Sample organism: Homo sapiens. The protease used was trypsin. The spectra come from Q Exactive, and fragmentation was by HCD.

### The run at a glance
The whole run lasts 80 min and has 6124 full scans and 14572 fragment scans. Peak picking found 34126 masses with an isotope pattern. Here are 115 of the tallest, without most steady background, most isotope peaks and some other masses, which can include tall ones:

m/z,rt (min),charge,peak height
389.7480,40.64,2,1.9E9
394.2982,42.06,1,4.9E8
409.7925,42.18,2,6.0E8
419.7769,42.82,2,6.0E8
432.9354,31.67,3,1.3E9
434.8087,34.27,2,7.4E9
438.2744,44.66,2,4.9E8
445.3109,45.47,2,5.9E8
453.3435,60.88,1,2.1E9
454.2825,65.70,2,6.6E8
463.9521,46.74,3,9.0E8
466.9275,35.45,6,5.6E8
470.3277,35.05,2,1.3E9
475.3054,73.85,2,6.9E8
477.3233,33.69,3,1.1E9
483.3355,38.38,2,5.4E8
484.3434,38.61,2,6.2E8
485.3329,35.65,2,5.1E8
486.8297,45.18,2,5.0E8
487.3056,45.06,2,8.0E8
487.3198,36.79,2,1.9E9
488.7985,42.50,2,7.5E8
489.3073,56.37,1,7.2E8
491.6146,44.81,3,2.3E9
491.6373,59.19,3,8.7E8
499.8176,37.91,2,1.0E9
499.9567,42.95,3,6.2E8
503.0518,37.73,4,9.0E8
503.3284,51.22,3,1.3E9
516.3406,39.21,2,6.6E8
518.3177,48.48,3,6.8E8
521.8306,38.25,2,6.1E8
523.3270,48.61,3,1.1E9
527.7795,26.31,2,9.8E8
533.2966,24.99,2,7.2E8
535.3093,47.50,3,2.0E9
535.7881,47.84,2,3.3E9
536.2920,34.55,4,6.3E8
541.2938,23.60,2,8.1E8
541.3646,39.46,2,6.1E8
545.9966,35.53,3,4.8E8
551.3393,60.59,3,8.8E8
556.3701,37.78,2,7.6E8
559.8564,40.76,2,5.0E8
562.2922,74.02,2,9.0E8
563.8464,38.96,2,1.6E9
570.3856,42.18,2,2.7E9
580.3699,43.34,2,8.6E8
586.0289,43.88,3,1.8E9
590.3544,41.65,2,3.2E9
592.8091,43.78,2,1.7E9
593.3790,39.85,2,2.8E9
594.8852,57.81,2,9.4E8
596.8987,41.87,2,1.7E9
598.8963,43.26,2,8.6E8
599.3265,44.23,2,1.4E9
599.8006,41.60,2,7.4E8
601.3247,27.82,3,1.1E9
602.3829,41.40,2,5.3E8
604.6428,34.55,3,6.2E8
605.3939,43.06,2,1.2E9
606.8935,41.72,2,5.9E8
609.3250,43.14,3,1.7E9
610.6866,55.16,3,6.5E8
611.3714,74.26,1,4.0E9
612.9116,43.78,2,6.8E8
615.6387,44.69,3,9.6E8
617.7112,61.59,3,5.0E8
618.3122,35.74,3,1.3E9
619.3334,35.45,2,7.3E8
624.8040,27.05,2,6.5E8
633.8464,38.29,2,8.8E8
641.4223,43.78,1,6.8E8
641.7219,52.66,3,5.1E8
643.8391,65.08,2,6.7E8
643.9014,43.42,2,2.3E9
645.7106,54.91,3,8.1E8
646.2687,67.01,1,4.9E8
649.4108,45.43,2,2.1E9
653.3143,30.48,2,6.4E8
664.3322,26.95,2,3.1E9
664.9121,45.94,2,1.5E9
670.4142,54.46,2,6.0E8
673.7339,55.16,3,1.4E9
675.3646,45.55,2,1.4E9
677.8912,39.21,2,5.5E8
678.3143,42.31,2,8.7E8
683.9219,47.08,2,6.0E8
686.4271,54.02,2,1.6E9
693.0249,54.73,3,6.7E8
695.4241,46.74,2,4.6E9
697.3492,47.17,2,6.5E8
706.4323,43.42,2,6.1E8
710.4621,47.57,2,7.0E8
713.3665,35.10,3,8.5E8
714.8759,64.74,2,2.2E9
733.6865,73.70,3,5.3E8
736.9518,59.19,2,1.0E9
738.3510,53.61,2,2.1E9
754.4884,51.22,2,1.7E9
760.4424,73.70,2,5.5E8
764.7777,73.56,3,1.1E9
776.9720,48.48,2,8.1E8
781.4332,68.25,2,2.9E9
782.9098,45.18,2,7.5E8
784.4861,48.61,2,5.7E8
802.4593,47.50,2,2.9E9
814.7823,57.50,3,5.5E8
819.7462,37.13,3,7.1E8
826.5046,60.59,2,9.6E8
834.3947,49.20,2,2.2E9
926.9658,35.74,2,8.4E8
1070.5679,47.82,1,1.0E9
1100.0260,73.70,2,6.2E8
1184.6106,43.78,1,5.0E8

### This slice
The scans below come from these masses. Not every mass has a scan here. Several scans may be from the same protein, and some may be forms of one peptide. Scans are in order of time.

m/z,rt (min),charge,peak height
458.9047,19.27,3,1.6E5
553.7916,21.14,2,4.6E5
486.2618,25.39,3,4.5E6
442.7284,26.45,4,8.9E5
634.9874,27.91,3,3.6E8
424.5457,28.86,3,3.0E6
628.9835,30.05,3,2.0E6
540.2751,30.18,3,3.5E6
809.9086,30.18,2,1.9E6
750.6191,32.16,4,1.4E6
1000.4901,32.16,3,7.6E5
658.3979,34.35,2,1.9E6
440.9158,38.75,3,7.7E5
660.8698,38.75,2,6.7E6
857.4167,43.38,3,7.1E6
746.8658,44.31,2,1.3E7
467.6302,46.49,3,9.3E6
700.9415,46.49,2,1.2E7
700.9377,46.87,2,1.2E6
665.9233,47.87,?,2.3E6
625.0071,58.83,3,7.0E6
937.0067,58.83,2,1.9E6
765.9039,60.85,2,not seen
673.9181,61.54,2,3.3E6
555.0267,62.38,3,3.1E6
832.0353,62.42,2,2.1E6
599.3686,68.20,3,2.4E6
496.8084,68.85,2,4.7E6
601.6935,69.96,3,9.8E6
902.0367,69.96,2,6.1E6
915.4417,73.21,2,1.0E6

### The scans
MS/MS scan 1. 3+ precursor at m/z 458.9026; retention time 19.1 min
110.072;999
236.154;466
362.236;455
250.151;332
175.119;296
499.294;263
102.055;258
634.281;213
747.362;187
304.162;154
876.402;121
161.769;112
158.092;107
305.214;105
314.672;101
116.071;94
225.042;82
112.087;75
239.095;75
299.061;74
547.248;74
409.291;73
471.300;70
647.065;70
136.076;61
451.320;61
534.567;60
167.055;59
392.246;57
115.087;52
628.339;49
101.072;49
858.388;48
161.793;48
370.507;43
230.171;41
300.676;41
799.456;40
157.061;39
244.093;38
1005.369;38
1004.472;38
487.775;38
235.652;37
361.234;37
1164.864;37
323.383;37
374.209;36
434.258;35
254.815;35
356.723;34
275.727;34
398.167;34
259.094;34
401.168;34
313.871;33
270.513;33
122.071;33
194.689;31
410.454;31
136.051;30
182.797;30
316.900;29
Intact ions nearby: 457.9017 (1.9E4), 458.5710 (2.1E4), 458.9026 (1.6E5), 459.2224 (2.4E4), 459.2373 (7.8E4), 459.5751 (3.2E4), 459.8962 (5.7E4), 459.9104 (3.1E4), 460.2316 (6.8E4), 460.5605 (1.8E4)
Best hit: [TMTpro]-GHELSNEER
Match confidence: 99%
Protein: 14-3-3 protein beta/alpha (YWHAB, P31946)
Marked peaks:
110.072	H immonium
362.236	b1
250.151	b2^2
175.119	y1
499.294	b2
102.055	E immonium
634.281	y5
747.362	y6
304.162	y2
876.402	y7
158.092	y1-NH3
305.214	cleaved tag
314.672	b3^2
112.087	R-NH3 immonium
547.248	y4
471.300	a2
628.339	b3
858.388	y7-H2O
244.093	int. NE
259.094	int. EE

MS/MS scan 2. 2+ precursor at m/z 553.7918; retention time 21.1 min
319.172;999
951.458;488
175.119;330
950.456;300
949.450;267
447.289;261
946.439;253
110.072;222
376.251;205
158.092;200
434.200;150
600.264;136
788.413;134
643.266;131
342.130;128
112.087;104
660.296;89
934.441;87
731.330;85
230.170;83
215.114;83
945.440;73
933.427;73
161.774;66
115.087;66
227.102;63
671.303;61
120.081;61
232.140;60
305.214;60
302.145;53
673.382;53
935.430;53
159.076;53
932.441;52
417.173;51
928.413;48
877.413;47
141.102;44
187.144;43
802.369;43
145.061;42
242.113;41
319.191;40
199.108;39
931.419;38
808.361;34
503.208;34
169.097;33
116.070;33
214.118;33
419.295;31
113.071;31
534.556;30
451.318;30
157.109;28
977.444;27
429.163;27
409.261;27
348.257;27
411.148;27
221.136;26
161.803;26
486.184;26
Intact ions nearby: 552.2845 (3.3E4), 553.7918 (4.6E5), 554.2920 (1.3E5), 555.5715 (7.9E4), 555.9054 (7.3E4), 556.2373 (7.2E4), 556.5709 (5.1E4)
Best hit: [TMTpro]-AAPEDSGR
Match confidence: 99%
Protein: Basement membrane-specific heparan sulfate proteoglycan core protein (HSPG2, P98160)
Marked peaks:
319.172	y3
175.119	y1
447.289	b2
376.251	b1
158.092	y1-NH3
434.200	y4
788.413	b5
643.266	y6-NH3
342.130	int. PED
112.087	R-NH3 immonium
660.296	y6
731.330	y7
215.114	y2-NH3
227.102	int. PE
232.140	y2
305.214	cleaved tag
302.145	y3-NH3
673.382	b4
417.173	y4-NH3
141.102	int. AP-CO
145.061	int. SG
199.108	int. PE-CO
169.097	int. AP
419.295	a2
157.109	y1-H2O
429.163	int. PEDS
348.257	a1
486.184	int. PEDSG

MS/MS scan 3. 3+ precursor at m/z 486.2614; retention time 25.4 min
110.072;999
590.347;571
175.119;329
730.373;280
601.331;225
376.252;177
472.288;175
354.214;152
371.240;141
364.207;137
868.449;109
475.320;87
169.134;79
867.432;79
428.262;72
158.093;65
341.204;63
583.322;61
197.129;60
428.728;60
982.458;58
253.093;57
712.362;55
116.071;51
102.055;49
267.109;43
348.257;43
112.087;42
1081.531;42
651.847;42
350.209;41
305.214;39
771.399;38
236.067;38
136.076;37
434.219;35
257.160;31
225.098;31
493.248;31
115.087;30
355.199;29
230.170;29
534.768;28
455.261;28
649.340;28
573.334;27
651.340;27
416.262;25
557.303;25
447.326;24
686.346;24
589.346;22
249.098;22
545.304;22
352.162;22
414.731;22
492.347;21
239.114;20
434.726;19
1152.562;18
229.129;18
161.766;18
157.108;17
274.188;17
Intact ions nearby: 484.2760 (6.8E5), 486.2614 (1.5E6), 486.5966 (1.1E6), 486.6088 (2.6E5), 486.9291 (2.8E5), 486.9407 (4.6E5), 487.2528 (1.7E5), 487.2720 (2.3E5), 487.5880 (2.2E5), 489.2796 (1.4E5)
Best hit: [TMTpro]-AVDHEETPVR
Match confidence: 99%
Protein: Discoidin, CUB and LCCL domain-containing protein 2 (DCBLD2, Q96PD2)
Marked peaks:
110.072	H immonium
590.347	b3
175.119	y1
730.373	y6
601.331	y5
376.252	b1
472.288	y4
354.214	y3-NH3
371.240	y3
364.207	b4^2
475.320	b2
169.134	int. PV-CO
867.432	y7
158.093	y1-NH3
583.322	y5-H2O
197.129	int. PV
428.728	b5^2
982.458	y8
253.093	int. DH
712.362	y6-H2O
102.055	E immonium
267.109	int. HE
348.257	a1
112.087	R-NH3 immonium
1081.531	y9
305.214	cleaved tag
434.219	y7^2
257.160	y2-NH3
225.098	int. DH-CO
493.248	b6^2
355.199	b4-H2O^2
534.768	b7-H2O^2
455.261	y4-NH3
447.326	a2
249.098	int. HE-H2O
352.162	int. VDH
239.114	int. HE-CO
157.108	y1-H2O
274.188	y2

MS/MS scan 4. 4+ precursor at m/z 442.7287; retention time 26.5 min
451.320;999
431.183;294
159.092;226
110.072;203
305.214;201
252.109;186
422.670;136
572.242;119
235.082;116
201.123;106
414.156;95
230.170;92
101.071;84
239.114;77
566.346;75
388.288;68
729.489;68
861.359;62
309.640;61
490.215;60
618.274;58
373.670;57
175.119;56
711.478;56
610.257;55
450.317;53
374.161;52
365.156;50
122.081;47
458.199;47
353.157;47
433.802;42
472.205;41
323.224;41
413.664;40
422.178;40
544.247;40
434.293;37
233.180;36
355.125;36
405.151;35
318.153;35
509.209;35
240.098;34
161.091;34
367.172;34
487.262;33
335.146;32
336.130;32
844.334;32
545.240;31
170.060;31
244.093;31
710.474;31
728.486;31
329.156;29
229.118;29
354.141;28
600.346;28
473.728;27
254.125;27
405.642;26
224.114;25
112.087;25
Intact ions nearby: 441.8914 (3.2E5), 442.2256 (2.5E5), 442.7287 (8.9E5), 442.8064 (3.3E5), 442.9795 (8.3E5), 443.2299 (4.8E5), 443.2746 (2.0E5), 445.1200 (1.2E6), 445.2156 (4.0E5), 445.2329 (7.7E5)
Best hit: NHTHQQDIDDLK[TMTpro]
Match confidence: 99%
Protein: Protein max (MAX, P61244)
Marked peaks:
451.320	y1
431.183	b7^2
110.072	H immonium
305.214	cleaved tag
252.109	b2
422.670	b7-NH3^2
235.082	b2-NH3
201.123	int. DI-CO
101.071	Q immonium
239.114	int. HT
861.359	b7
309.640	b5^2
490.215	b4
618.274	b5
373.670	b6^2
365.156	b6-NH3^2
353.157	b3
472.205	b4-H2O
422.178	b7-H2O^2
434.293	y1-NH3
509.209	int. HQQD
367.172	int. THQ
335.146	b3-H2O
336.130	b3-NH3
844.334	b7-NH3
545.240	b9^2
244.093	int. QD
229.118	int. DI
224.114	a2

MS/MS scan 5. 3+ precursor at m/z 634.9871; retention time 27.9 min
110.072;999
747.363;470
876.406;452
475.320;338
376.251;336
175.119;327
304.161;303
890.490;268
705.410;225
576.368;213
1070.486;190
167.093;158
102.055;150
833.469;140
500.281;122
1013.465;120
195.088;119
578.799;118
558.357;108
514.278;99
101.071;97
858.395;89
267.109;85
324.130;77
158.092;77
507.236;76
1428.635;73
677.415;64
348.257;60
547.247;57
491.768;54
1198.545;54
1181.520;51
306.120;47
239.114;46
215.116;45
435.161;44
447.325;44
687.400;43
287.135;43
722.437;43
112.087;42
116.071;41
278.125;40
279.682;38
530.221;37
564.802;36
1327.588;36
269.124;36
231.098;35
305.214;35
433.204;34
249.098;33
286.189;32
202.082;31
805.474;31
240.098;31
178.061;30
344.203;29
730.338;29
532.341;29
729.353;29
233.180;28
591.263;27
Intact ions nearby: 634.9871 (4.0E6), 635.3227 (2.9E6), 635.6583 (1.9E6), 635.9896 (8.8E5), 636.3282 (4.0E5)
Relative to scan 1, the neutral mass is about 528.25 Da heavier. Recurring here: that scan's y1, y2, y4, y6 and y7. Moved by the same mass, divided by the ion's charge: scan 1's b1 to 890.490 (b6 here), b2^2 to 514.278 (b7^2 here), b3^2 to 578.799 (b8^2 here).
Best hit: [TMTpro]-AVTEQGHELSNEER
Match confidence: 99%
Protein: 14-3-3 protein beta/alpha (YWHAB, P31946)
Marked peaks:
110.072	H immonium
747.363	y6
876.406	y7
475.320	b2
376.251	b1
175.119	y1
304.161	y2
890.490	b6
705.410	b4
576.368	b3
1070.486	y9
167.093	int. GH-CO
102.055	E immonium
833.469	b5
1013.465	y8
195.088	int. GH
578.799	b8^2
558.357	b3-H2O
514.278	b7^2
101.071	Q immonium
858.395	y7-H2O
267.109	int. HE
324.130	int. GHE
158.092	y1-NH3
507.236	y8^2
1428.635	y12
677.415	a4
348.257	a1
547.247	y4
1198.545	y10
1181.520	y10-NH3
306.120	int. GHE-H2O
239.114	int. HE-CO
447.325	a2
687.400	b4-H2O
287.135	y2-NH3
112.087	R-NH3 immonium
530.221	y4-NH3
1327.588	y11
231.098	int. TE
305.214	cleaved tag
433.204	y3
249.098	int. HE-H2O
202.082	int. SN
805.474	a5
730.338	y6-NH3
729.353	y6-H2O
591.263	y10-NH3^2

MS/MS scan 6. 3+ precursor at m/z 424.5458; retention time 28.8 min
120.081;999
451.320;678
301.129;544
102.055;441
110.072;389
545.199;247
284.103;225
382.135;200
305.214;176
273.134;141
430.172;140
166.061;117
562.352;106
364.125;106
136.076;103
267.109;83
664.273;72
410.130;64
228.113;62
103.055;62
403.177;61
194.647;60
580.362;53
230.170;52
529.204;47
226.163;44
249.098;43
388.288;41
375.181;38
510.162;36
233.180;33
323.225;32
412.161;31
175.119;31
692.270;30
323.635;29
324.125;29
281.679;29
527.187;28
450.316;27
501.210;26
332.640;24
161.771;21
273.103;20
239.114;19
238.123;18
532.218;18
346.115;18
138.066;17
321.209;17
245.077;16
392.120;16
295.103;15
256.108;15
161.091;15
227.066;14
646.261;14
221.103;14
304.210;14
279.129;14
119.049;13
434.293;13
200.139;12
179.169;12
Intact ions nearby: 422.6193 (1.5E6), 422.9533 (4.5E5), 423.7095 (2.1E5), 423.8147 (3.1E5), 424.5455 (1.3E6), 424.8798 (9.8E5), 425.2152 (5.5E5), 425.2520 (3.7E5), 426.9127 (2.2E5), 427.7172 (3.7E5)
Best hit: YHEDFEK[TMTpro]
Match confidence: 95%
Protein: Isoform 2 of Nebulette (NEBL, O76041-2) (or a close relative)
Marked peaks:
120.081	F immonium
451.320	y1
301.129	b2
102.055	E immonium
110.072	H immonium
545.199	b4
382.135	int. HED
305.214	cleaved tag
273.134	a2
430.172	b3
562.352	y2-H2O
364.125	int. HED-H2O
136.076	Y immonium
267.109	int. HE
664.273	a5
580.362	y2
529.204	int. HEDF
226.163	y1^2
249.098	int. HE-H2O
412.161	b3-H2O
692.270	b5
281.679	y2-H2O^2
527.187	b4-H2O
273.103	b4^2
239.114	int. HE-CO
245.077	int. ED
227.066	int. ED-H2O
434.293	y1-NH3

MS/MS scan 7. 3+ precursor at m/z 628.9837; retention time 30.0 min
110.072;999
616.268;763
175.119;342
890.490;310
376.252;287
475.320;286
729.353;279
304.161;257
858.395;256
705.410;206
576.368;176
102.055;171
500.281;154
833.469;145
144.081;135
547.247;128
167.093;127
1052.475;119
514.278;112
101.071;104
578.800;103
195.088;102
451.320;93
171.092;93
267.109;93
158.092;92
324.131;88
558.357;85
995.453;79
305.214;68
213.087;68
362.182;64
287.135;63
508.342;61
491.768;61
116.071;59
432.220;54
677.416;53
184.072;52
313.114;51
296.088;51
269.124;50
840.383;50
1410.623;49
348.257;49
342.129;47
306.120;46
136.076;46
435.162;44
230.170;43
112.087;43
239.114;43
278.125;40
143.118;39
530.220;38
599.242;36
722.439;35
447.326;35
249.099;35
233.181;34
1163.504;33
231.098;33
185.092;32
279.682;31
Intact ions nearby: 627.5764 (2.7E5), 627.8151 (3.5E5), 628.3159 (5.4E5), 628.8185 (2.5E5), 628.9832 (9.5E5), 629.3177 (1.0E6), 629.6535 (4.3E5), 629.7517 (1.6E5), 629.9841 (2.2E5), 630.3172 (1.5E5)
Relative to scan 5, this peptide measures about 18.01 Da lighter. Shared peaks include that scan's b4, b5, b6, b7^2, b8^2, y1, y2 and y4. Shifted by that mass: scan 5's y6 to 729.353, y7 to 858.395, y8 to 995.453, y9 to 1052.475, y12 to 1410.623.
Best hit: [TMTpro]-AVTEQGHELS[Dehydrated]NEER
Match confidence: 90%
Protein: 14-3-3 protein beta/alpha (YWHAB, P31946)
Marked peaks:
110.072	H immonium
616.268	y5
175.119	y1
890.490	b6
376.252	b1
475.320	b2
729.353	y6
304.161	y2
858.395	y7
705.410	b4
576.368	b3
102.055	E immonium
833.469	b5
547.247	y4
167.093	int. GH-CO
1052.475	y9
514.278	b7^2
101.071	Q immonium
578.800	b8^2
195.088	int. GH
267.109	int. HE
158.092	y1-NH3
324.131	int. GHE
558.357	b3-H2O
995.453	y8
305.214	cleaved tag
213.087	int. TE-H2O
287.135	y2-NH3
677.416	a4
184.072	int. S[Dehydrated]N
313.114	int. S[Dehydrated]NE
840.383	y7-H2O
1410.623	y12
348.257	a1
306.120	int. GHE-H2O
112.087	R-NH3 immonium
239.114	int. HE-CO
530.220	y4-NH3
599.242	y5-NH3
447.326	a2
249.099	int. HE-H2O
1163.504	y10-NH3
231.098	int. TE

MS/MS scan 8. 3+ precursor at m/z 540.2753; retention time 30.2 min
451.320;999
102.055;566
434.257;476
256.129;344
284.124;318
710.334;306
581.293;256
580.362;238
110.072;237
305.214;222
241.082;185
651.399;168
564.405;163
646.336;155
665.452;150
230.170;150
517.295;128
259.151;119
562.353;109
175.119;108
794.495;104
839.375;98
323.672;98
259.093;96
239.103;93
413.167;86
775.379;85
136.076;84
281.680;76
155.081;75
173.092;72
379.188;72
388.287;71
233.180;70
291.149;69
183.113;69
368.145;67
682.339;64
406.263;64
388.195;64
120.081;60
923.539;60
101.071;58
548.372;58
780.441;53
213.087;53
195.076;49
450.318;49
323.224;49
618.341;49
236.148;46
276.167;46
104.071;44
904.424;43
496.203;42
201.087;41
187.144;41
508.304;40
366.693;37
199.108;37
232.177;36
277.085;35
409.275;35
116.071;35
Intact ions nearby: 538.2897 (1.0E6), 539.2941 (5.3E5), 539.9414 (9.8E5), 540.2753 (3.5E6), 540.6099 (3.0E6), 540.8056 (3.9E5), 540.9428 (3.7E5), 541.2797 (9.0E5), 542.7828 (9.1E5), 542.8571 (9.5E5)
Best hit: [TMTpro]-EM[Oxidation]EEEAEK[TMTpro]
Match confidence: 99%
Protein: Polyadenylate-binding protein 2 (PABPN1, Q86U42) (or a close relative)
Marked peaks:
451.320	y1
102.055	E immonium
434.257	b1
710.334	b3
581.293	b2
580.362	y2
305.214	cleaved tag
651.399	y3
646.336	b3-CH4SO
517.295	b2-CH4SO
562.353	y2-H2O
839.375	b4
775.379	b4-CH4SO
281.680	y2-H2O^2
682.339	a3
406.263	a1
780.441	y4
904.424	b5-CH4SO

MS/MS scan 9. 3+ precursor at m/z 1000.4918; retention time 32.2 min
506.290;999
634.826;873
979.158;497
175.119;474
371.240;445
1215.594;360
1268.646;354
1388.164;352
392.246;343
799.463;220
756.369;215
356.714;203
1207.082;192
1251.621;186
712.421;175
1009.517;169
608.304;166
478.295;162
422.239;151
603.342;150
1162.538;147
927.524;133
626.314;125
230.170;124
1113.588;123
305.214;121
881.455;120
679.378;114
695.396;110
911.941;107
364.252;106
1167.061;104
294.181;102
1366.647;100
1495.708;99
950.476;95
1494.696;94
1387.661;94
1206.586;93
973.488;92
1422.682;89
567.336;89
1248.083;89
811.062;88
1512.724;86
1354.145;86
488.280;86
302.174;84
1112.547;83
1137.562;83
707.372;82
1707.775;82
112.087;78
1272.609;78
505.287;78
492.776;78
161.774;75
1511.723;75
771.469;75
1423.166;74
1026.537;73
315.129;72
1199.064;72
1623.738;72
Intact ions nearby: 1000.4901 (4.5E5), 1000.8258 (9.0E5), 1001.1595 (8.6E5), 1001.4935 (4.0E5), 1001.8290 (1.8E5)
Best hit: [TMTpro]-SNPPVQGEVM[Oxidation]EGADNQGAGEQGRPVR
Match confidence: 90%
Protein: Y-box-binding protein 1 (YBX1, P67809)
Marked peaks:
506.290	b2
634.826	y12^2
979.158	precursor-CH4SO^3
175.119	y1
371.240	y3
1268.646	y12
392.246	b1
799.463	b5
756.369	y15^2
356.714	y6^2
1251.621	y12-NH3
712.421	y6
1009.517	y10-NH3
608.304	int. PPVQGE
478.295	a2
422.239	int. PPVQ
603.342	b3
927.524	b6
626.314	y12-NH3^2
1113.588	b8
305.214	cleaved tag
881.455	y8-NH3
695.396	y6-NH3
364.252	a1
1167.061	y23-CH4SO^2
294.181	int. PPV
1366.647	y13-NH3
1495.708	y15-NH3 13C
1494.696	y15-NH3
567.336	y5-NH3
1512.724	y15 13C
488.280	b2-H2O
112.087	R-NH3 immonium
1511.723	y15
771.469	a5
1026.537	y10
315.129	int. QGE
1199.064	y23^2
1623.738	y16-NH3

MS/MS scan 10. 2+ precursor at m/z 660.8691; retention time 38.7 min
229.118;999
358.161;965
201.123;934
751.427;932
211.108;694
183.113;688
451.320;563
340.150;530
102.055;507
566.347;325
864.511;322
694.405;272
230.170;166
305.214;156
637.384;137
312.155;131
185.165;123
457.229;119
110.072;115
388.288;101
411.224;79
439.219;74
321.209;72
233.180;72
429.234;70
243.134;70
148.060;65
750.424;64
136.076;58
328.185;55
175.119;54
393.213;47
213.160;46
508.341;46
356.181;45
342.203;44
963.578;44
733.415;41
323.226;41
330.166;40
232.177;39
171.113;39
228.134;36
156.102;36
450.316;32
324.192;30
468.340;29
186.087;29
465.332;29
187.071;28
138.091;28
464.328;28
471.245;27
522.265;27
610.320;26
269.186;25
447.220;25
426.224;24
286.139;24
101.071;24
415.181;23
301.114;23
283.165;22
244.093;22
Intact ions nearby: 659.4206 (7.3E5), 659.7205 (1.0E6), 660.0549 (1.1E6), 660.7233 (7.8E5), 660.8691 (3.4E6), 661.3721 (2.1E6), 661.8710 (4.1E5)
Best hit: EVEVIGGADK[TMTpro]
Match confidence: 99%
Protein: Thymidine kinase, cytosolic (TK1, P04183)
Marked peaks:
229.118	b2
358.161	b3
201.123	a2
751.427	y5
211.108	b2-H2O
451.320	y1
340.150	b3-H2O
102.055	a1
566.347	y2
864.511	y6
694.405	y4
305.214	cleaved tag
637.384	y3
185.165	int. VI-CO
457.229	b4
439.219	b4-H2O
429.234	a4
328.185	int. VEV
213.160	int. VI
342.203	int. EVI
963.578	y7
733.415	y5-H2O
330.166	a3
171.113	int. IG
228.134	int. IGG
324.192	int. EVI-H2O
186.087	int. GGA
187.071	int. AD
301.114	int. GGAD
244.093	int. GAD

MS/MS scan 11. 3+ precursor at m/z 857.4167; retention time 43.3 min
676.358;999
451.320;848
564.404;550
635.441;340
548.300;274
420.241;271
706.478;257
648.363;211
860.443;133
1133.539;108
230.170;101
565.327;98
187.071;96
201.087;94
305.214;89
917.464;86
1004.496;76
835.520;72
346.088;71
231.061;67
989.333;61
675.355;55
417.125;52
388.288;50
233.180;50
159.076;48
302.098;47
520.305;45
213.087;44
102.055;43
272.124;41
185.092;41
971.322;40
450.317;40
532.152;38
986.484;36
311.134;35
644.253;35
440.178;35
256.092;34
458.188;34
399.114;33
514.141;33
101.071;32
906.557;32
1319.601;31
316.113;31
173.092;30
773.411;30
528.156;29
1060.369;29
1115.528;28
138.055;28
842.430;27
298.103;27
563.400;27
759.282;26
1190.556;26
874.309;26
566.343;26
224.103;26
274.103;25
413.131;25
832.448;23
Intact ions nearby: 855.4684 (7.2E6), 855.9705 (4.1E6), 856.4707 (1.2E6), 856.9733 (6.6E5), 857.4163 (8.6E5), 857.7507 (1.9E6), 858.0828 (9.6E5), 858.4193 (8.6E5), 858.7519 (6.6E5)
Best hit: [TMTpro]-DQQPSGSEGEDDDAEAALK[TMTpro]
Match confidence: 99%
Protein: THUMP domain-containing protein 1 (THUMPD1, Q9NXG2)
Marked peaks:
676.358	b3
451.320	y1
564.404	y2
635.441	y3
548.300	b2
420.241	b1
706.478	y4
648.363	a3
860.443	b5
1133.539	b8
187.071	int. EG
201.087	int. AE
305.214	cleaved tag
917.464	b6
1004.496	b7
835.520	y5
346.088	int. DDD
231.061	int. DD
417.125	int. GEDD
159.076	int. EG-CO
302.098	int. GED
520.305	a2
102.055	E immonium
272.124	int. AEA
185.092	int. PS
986.484	b7-H2O
256.092	int. GSE-H2O
458.188	int. PSGSE
101.071	Q immonium
906.557	y6
1319.601	b10
316.113	int. EGE
173.092	int. AE-CO
773.411	b4
1115.528	b8-H2O
842.430	b5-H2O
298.103	int. EGE-H2O
1190.556	b9
274.103	int. GSE
832.448	a5

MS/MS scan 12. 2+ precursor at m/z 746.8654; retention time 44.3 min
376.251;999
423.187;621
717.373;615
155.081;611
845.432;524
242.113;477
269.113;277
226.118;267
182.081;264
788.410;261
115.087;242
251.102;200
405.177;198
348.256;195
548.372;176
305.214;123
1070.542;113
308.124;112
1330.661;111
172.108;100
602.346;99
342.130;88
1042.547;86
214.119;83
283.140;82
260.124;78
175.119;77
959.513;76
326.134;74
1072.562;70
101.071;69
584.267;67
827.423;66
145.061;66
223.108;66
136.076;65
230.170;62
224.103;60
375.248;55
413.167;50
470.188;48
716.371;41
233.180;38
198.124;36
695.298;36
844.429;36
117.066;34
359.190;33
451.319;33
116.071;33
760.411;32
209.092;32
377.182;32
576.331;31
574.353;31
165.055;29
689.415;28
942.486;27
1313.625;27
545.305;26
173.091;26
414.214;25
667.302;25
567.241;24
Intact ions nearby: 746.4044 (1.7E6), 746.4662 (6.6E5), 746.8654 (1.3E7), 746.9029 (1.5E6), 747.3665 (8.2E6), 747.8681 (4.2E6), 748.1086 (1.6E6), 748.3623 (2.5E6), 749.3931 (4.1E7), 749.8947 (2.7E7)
Best hit: [TMTpro]-APEDAGPQPGSY
Match confidence: 99%
Protein: Heme-binding protein 2 (HEBP2, Q9Y5Z4)
Marked peaks:
376.251	b1
423.187	y4
717.373	b4
155.081	int. GP
845.432	b6
242.113	int. PGS
269.113	y2
226.118	int. PQ
182.081	y1
788.410	b5
251.102	y2-H2O
405.177	y4-H2O
348.256	a1
305.214	cleaved tag
1070.542	b8
308.124	y3-H2O
602.346	b3
342.130	int. PED
1042.547	a8
283.140	int. GPQ
326.134	y3
101.071	Q immonium
827.423	b6-H2O
145.061	int. GS
136.076	Y immonium
224.103	int. PGS-H2O
413.167	int. PEDA
470.188	int. PEDAG
198.124	int. PQ-CO
117.066	int. GS-CO
760.411	a5
574.353	a3
942.486	b7
567.241	int. PEDAGP

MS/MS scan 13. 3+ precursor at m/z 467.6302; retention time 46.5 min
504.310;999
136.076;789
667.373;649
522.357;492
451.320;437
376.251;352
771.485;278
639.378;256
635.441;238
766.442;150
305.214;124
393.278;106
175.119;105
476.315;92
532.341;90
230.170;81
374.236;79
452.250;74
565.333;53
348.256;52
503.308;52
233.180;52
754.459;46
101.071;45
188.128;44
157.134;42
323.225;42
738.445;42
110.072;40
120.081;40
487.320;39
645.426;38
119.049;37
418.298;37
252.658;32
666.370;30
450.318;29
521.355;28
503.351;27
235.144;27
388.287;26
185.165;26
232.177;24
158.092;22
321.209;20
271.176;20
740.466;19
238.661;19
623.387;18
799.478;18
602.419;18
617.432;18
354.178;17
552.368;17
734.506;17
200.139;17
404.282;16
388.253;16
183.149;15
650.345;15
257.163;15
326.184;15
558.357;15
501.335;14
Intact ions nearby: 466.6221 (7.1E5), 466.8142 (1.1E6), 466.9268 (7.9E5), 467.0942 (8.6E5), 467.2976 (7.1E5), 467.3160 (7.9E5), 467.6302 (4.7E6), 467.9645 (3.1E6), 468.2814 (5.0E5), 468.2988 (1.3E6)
Best hit: [TMTpro]-AQYVLAK[TMTpro]
Match confidence: 99%
Protein: THUMP domain-containing protein 1 (THUMPD1, Q9NXG2)
Marked peaks:
504.310	b2
136.076	Y immonium
667.373	b3
522.357	y2
451.320	y1
376.251	b1
639.378	a3
635.441	y3
766.442	b4
305.214	cleaved tag
476.315	a2
348.256	a1
101.071	Q immonium
738.445	a4
617.432	y3-H2O
734.506	y4
650.345	b3-NH3

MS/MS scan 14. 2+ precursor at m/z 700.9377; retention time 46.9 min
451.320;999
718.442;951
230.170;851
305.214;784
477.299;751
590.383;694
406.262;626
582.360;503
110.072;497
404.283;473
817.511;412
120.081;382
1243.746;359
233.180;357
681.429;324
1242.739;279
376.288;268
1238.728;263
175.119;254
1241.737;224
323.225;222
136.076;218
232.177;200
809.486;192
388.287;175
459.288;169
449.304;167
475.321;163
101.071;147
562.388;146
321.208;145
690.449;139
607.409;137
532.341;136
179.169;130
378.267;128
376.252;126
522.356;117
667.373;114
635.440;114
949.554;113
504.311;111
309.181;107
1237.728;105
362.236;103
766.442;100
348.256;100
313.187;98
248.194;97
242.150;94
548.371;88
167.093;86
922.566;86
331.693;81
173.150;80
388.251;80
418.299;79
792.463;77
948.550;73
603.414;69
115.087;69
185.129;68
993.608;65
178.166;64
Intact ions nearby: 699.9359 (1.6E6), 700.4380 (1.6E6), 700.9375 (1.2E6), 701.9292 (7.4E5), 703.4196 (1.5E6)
The same neutral mass as scan 13, at another charge and at about the same time. Recurring here: that scan's b1, b2, b3, b4, y1, y2 and y3.
Best hit: [TMTpro]-AQYVLAK[TMTpro]
Match confidence: 90%
Protein: THUMP domain-containing protein 1 (THUMPD1, Q9NXG2)
Marked peaks:
451.320	y1
305.214	cleaved tag
136.076	Y immonium
101.071	Q immonium
376.252	b1
522.356	y2
667.373	b3
635.440	y3
504.311	b2
766.442	b4
348.256	a1

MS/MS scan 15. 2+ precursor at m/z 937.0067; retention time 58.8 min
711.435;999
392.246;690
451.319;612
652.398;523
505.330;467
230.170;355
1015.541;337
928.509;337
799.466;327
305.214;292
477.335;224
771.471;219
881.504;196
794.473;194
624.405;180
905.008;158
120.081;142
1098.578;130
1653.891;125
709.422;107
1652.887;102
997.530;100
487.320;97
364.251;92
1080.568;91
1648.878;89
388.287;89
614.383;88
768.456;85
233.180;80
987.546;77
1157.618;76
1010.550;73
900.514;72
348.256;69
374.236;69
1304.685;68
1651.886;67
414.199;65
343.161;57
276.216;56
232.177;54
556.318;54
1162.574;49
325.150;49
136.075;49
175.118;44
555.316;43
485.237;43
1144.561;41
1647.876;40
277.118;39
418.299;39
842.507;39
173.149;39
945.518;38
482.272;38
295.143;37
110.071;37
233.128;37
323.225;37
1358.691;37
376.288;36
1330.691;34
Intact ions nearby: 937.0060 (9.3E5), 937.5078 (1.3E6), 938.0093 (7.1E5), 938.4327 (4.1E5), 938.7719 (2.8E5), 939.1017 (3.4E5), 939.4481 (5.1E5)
Best hit: [TMTpro]-SIFFESM[Oxidation]PYK[TMTpro]
Match confidence: 99%
Protein: Serine hydroxymethyltransferase, mitochondrial (SHMT2, P34897) (or a close relative)
Marked peaks:
711.435	y3
392.246	b1
451.319	y1
652.398	b3
505.330	b2
1015.541	b6
928.509	b5
799.466	b4
305.214	cleaved tag
477.335	a2
771.471	a4
881.504	y5-CH4SO
794.473	y4-CH4SO
624.405	a3
905.008	precursor-CH4SO^2
120.081	F immonium
1098.578	b7-CH4SO
997.530	b6-H2O
487.320	b2-H2O
364.251	a1
614.383	y2
987.546	a6
1157.618	y7-CH4SO
1010.550	y6-CH4SO
900.514	a5
1304.685	y8-CH4SO
1162.574	b7
136.075	Y immonium
1144.561	b7-H2O
277.118	int. FE
295.143	int. FF
1358.691	b9-CH4SO

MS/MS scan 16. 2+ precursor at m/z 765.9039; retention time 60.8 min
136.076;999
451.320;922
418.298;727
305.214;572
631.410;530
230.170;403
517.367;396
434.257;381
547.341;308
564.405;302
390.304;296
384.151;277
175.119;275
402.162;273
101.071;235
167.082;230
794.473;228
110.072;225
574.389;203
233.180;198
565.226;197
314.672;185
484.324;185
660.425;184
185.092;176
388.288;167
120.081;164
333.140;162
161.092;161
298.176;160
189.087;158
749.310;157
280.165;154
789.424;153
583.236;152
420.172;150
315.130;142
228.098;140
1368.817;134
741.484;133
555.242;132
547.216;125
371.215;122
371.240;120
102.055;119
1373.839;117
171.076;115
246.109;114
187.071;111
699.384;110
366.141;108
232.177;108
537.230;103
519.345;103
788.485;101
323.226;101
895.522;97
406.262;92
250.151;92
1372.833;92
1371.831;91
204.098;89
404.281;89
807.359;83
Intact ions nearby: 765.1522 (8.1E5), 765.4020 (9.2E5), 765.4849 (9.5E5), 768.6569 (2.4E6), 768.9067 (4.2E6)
Best hit: no confident match

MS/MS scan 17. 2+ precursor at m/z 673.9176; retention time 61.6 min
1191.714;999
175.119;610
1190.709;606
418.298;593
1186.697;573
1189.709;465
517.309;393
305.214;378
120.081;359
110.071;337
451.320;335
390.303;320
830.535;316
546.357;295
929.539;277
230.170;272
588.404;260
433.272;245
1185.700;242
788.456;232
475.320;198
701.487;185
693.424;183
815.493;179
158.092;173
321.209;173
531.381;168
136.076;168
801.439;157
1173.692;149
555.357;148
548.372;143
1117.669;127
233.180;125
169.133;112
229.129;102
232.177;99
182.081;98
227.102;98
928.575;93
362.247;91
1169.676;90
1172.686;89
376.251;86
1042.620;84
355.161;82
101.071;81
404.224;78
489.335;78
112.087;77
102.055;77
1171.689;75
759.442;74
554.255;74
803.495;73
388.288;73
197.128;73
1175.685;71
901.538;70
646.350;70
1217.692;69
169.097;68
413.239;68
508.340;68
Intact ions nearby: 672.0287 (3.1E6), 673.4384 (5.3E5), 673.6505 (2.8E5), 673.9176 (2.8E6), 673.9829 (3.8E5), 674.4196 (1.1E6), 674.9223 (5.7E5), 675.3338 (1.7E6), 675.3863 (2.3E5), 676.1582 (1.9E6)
Best hit: [TMTpro]-LGLLELSAAR
Match confidence: 99%
Protein: ATP-dependent 6-phosphofructokinase, platelet type (PFKP, Q01813)
Marked peaks:
175.119	y1
418.298	b1
517.309	y5
305.214	cleaved tag
390.303	a1
830.535	b5
929.539	y9
588.404	b3
475.320	b2
701.487	b4
158.092	y1-NH3
229.129	y2-NH3
404.224	y4
112.087	R-NH3 immonium
102.055	E immonium
759.442	y7
646.350	y6
413.239	int. GLLE

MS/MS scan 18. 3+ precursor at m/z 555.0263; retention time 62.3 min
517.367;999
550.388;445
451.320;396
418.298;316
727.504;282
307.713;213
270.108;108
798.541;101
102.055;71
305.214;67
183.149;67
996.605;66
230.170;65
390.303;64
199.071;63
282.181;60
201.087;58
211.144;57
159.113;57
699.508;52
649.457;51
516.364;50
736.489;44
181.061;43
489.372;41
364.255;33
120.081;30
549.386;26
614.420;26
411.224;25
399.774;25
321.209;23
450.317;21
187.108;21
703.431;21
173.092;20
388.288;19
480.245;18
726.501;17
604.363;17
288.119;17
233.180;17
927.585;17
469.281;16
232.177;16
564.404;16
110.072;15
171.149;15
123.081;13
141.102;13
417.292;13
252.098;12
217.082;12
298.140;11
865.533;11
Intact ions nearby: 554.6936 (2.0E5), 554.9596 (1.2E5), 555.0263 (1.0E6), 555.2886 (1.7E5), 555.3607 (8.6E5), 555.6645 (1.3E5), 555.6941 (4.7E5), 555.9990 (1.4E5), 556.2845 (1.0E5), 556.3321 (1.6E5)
Best hit: [TMTpro]-LVPLAESVVK[TMTpro]
Match confidence: 99%
Protein: Thymidine kinase, cytosolic (TK1, P04183)
Marked peaks:
517.367	b2
550.388	y2
451.320	y1
418.298	b1
727.504	b4
270.108	int. AES-H2O
798.541	b5
102.055	E immonium
305.214	cleaved tag
183.149	int. PL-CO
996.605	b7-H2O
390.303	a1
199.071	int. ES-H2O
282.181	int. PLA
201.087	int. AE
211.144	int. PL
159.113	int. SV-CO
699.508	a4
649.457	y3
736.489	y4
489.372	a2
614.420	b3
411.224	int. PLAE
187.108	int. SV
173.092	int. AE-CO
288.119	int. AES
927.585	b6
217.082	int. ES
865.533	y5

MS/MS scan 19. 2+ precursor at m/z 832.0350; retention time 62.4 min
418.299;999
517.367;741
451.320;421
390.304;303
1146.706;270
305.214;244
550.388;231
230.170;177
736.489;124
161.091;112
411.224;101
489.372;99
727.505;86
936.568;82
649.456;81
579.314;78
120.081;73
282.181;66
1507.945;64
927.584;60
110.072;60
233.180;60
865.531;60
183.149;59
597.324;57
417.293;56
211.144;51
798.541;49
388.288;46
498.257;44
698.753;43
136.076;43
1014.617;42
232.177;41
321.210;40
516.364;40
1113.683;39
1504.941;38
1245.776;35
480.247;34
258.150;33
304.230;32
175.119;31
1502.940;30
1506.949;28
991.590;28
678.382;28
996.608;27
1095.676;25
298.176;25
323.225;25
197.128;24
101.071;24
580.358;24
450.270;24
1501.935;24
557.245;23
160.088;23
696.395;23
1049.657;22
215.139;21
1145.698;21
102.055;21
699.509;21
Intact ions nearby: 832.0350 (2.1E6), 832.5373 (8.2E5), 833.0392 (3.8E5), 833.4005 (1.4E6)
The same neutral mass as scan 18, in a different charge state and at about the same time. Shared peaks include that scan's b4, b5, b6, y1, y2, y3, y4 and y5.
Best hit: [TMTpro]-LVPLAESVVK[TMTpro]
Match confidence: 99%
Protein: Thymidine kinase, cytosolic (TK1, P04183)
Marked peaks:
418.299	b1
517.367	b2
451.320	y1
390.304	a1
1146.706	y8
305.214	cleaved tag
550.388	y2
736.489	y4
411.224	int. PLAE
489.372	a2
727.505	b4
936.568	y6
649.456	y3
282.181	int. PLA
927.584	b6
865.531	y5
183.149	int. PL-CO
597.324	int. PLAESV
211.144	int. PL
798.541	b5
498.257	int. PLAES
1014.617	b7
1113.683	b8
1245.776	y9
996.608	b7-H2O
1095.676	b8-H2O
197.128	int. VP
1049.657	y7
102.055	E immonium
699.509	a4

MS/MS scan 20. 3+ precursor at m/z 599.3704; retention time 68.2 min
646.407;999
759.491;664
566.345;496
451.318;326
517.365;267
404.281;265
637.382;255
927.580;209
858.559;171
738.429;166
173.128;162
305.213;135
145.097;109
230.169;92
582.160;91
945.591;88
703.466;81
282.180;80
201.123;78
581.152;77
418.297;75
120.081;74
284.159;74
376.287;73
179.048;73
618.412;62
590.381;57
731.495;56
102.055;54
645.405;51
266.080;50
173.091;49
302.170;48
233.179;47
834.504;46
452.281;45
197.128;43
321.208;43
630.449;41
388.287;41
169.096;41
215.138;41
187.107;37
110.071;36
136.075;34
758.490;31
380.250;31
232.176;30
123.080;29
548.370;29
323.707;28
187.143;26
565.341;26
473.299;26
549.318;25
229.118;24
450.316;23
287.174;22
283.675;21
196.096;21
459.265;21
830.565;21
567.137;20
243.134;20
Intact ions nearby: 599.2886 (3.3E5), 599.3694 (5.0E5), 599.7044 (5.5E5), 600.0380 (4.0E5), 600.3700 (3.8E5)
Best hit: [TMTpro]-VLELVSITAN[Deamidated]K[TMTpro]
Match confidence: 99%
Protein: Serine hydroxymethyltransferase, mitochondrial (SHMT2, P34897)
Marked peaks:
646.407	b3
759.491	b4
566.345	y2
451.318	y1
517.365	b2
404.281	b1
637.382	y3
927.580	b6-H2O
858.559	b5
738.429	y4
173.128	int. SI-CO
305.213	cleaved tag
145.097	int. TA-CO
945.591	b6
201.123	int. SI
284.159	int. SIT-H2O
376.287	a1
618.412	a3
731.495	a4
102.055	E immonium
173.091	int. TA
302.170	int. SIT
197.128	int. IT-H2O
169.096	int. VS-H2O
215.138	int. IT
187.107	int. VS
187.143	int. IT-CO
549.318	y2-NH3
283.675	y2^2
830.565	a5
243.134	int. LE

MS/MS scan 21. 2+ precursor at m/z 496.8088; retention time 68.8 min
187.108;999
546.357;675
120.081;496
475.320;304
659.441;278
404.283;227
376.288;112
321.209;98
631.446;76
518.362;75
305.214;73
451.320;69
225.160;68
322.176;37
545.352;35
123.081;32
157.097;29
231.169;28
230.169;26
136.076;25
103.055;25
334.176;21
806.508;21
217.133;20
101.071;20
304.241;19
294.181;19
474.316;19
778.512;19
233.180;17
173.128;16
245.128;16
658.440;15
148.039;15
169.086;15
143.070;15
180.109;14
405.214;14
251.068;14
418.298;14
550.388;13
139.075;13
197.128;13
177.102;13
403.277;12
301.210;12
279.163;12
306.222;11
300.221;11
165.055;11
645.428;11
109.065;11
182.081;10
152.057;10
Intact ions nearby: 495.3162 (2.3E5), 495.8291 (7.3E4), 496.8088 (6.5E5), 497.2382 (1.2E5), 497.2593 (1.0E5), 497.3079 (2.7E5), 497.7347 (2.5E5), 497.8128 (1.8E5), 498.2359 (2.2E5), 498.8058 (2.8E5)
Best hit: [TMTpro]-VAALFPA
Match confidence: 85%
Protein: Sequestosome-1 (SQSTM1, Q13501)
Marked peaks:
187.108	y2
546.357	b3
120.081	F immonium
475.320	b2
659.441	b4
404.283	b1
376.288	a1
631.446	a4
518.362	a3
305.214	cleaved tag
334.176	y3
806.508	b5
217.133	int. FP-CO
778.512	a5
245.128	int. FP

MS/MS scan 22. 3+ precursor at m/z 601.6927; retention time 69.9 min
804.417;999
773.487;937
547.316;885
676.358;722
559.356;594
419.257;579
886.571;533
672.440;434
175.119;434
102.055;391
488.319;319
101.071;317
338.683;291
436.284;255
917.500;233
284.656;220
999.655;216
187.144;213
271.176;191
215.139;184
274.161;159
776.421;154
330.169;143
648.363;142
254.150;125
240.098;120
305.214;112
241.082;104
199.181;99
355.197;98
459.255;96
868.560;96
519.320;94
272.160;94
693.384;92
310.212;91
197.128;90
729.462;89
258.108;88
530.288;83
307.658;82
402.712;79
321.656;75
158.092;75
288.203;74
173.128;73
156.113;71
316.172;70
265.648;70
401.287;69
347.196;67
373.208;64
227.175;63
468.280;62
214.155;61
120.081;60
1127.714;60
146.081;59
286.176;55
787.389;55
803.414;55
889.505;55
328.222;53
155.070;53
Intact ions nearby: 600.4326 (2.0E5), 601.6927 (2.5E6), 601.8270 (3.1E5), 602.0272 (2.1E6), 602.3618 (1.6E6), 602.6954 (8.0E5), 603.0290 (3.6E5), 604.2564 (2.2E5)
Best hit: [TMTpro]-NQEQLLTLASILR
Match confidence: 99%
Protein: Heme-binding protein 2 (HEBP2, Q9Y5Z4)
Marked peaks:
804.417	b4
773.487	y7
547.316	b2
676.358	b3
559.356	y5
419.257	b1
886.571	y8
672.440	y6
175.119	y1
102.055	E immonium
488.319	y4
101.071	Q immonium
917.500	b5
999.655	y9
187.144	int. LT-CO
271.176	y2-NH3
215.139	int. LT
776.421	a4
648.363	a3
254.150	int. LAS-H2O
240.098	int. QE-H2O
305.214	cleaved tag
199.181	int. LL-CO
868.560	y8-H2O
519.320	a2
272.160	int. LAS
310.212	int. LLT-H2O
197.128	int. LT-H2O
258.108	int. QE
530.288	b2-NH3
158.092	y1-NH3
288.203	y2
401.287	y3
373.208	int. TLAS
227.175	int. LL
1127.714	y10
286.176	int. TLA
787.389	b4-NH3
889.505	a5
328.222	int. LLT

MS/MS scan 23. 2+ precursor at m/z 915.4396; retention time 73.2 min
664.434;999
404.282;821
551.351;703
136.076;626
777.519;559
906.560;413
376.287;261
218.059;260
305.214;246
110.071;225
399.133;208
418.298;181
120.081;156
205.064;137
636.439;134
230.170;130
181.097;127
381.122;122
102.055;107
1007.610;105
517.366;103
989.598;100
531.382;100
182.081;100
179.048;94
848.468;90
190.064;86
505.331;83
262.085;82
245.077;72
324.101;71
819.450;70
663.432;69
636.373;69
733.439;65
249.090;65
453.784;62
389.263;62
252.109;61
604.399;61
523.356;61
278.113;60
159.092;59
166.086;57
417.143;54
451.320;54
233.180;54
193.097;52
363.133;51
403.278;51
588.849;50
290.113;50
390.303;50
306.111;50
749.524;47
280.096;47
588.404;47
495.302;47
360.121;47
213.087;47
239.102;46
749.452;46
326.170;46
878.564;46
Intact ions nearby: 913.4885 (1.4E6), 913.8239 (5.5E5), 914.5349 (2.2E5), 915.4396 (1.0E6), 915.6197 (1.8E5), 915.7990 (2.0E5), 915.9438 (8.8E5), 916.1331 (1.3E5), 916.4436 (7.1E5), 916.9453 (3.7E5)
Best hit: [TMTpro]-VFIIETM[Oxidation]GGYC[Carbamidomethyl]GY
Match confidence: 99%
Protein: ATP-dependent 6-phosphofructokinase, platelet type (PFKP, Q01813) (or a close relative)
Marked peaks:
664.434	b3
404.282	b1
551.351	b2
136.076	Y immonium
777.519	b4
906.560	b5
376.287	a1
218.059	int. C[Carbamidomethyl]G
305.214	cleaved tag
399.133	y3
120.081	F immonium
205.064	int. M[Oxidation]G
636.439	a3
381.122	y3-H2O
102.055	E immonium
1007.610	b6
989.598	b6-H2O
182.081	y1
190.064	int. C[Carbamidomethyl]G-CO
262.085	int. M[Oxidation]GG
324.101	int. YC[Carbamidomethyl]
249.090	int. TM[Oxidation]
523.356	a2
278.113	int. GGY
363.133	int. TM[Oxidation]GG
306.111	int. TM[Oxidation]G
749.524	a4
239.102	y2
878.564	a5

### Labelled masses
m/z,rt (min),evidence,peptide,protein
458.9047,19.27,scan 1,[TMTpro]-GHELSNEER,YWHAB
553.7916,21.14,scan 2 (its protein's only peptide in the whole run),[TMTpro]-AAPEDSGR,HSPG2 (rests on one peptide)
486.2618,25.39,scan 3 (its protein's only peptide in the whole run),[TMTpro]-AVDHEETPVR,DCBLD2 (rests on one peptide)
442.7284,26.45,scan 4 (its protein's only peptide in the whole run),NHTHQQDIDDLK[TMTpro],MAX (rests on one peptide)
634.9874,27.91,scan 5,[TMTpro]-AVTEQGHELSNEER,YWHAB
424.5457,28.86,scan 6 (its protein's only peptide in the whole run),YHEDFEK[TMTpro],NEBL (or a close relative) (rests on one peptide)
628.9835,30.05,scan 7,[TMTpro]-AVTEQGHELS[Dehydrated]NEER,YWHAB
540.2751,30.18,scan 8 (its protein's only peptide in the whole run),[TMTpro]-EM[Oxidation]EEEAEK[TMTpro],PABPN1 (or a close relative) (rests on one peptide)
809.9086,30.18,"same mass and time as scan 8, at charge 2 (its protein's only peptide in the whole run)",[TMTpro]-EM[Oxidation]EEEAEK[TMTpro],PABPN1 (or a close relative) (rests on one peptide)
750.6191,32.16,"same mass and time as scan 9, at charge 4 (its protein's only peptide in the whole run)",[TMTpro]-SNPPVQGEVM[Oxidation]EGADNQGAGEQGRPVR,YBX1 (rests on one peptide)
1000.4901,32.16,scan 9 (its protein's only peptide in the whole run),[TMTpro]-SNPPVQGEVM[Oxidation]EGADNQGAGEQGRPVR,YBX1 (rests on one peptide)
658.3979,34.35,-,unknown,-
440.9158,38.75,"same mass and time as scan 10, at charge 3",EVEVIGGADK[TMTpro],TK1
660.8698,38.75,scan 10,EVEVIGGADK[TMTpro],TK1
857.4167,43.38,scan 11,[TMTpro]-DQQPSGSEGEDDDAEAALK[TMTpro],THUMPD1
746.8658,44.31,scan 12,[TMTpro]-APEDAGPQPGSY,HEBP2
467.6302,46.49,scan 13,[TMTpro]-AQYVLAK[TMTpro],THUMPD1
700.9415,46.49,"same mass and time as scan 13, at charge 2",[TMTpro]-AQYVLAK[TMTpro],THUMPD1
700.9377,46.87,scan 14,[TMTpro]-AQYVLAK[TMTpro],THUMPD1
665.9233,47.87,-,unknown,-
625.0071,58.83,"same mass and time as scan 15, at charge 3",[TMTpro]-SIFFESM[Oxidation]PYK[TMTpro],SHMT2 (or a close relative)
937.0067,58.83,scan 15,[TMTpro]-SIFFESM[Oxidation]PYK[TMTpro],SHMT2 (or a close relative)
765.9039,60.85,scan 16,unknown,-
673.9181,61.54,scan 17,[TMTpro]-LGLLELSAAR,PFKP
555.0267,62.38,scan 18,[TMTpro]-LVPLAESVVK[TMTpro],TK1
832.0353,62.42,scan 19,[TMTpro]-LVPLAESVVK[TMTpro],TK1
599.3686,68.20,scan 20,[TMTpro]-VLELVSITAN[Deamidated]K[TMTpro],SHMT2
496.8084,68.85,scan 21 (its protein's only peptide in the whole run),[TMTpro]-VAALFPA,SQSTM1 (rests on one peptide)
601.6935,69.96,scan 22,[TMTpro]-NQEQLLTLASILR,HEBP2
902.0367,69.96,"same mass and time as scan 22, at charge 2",[TMTpro]-NQEQLLTLASILR,HEBP2
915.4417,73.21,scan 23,[TMTpro]-VFIIETM[Oxidation]GGYC[Carbamidomethyl]GY,PFKP (or a close relative)

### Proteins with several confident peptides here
- Scans 1, 5 and 7: 2 peptides of 14-3-3 protein beta/alpha (YWHAB, P31946). These scans cover residues 30-43 of its 246 residues.
- Scans 10, 18 and 19: 2 peptides of Thymidine kinase, cytosolic (TK1, P04183). These scans cover residues 139-148 and 171-180 of its 234 residues.
- Scans 11, 13 and 14: 2 peptides of THUMP domain-containing protein 1 (THUMPD1, Q9NXG2). These scans cover residues 20-26 and 82-100 of its 353 residues.
- Scans 12 and 22: 2 peptides of Heme-binding protein 2 (HEBP2, Q9Y5Z4). These scans cover residues 27-38 and 151-163 of its 205 residues.
- Scans 15 and 20: 2 peptides of Serine hydroxymethyltransferase, mitochondrial (SHMT2, P34897). These scans cover residues 187-196 and 399-409 of its 504 residues. 1 of the peptides could also come from a close relative.
- Scans 17 and 23: 2 peptides of ATP-dependent 6-phosphofructokinase, platelet type (PFKP, Q01813). These scans cover residues 513-522 and 577-589 of its 784 residues. 1 of the peptides could also come from a close relative.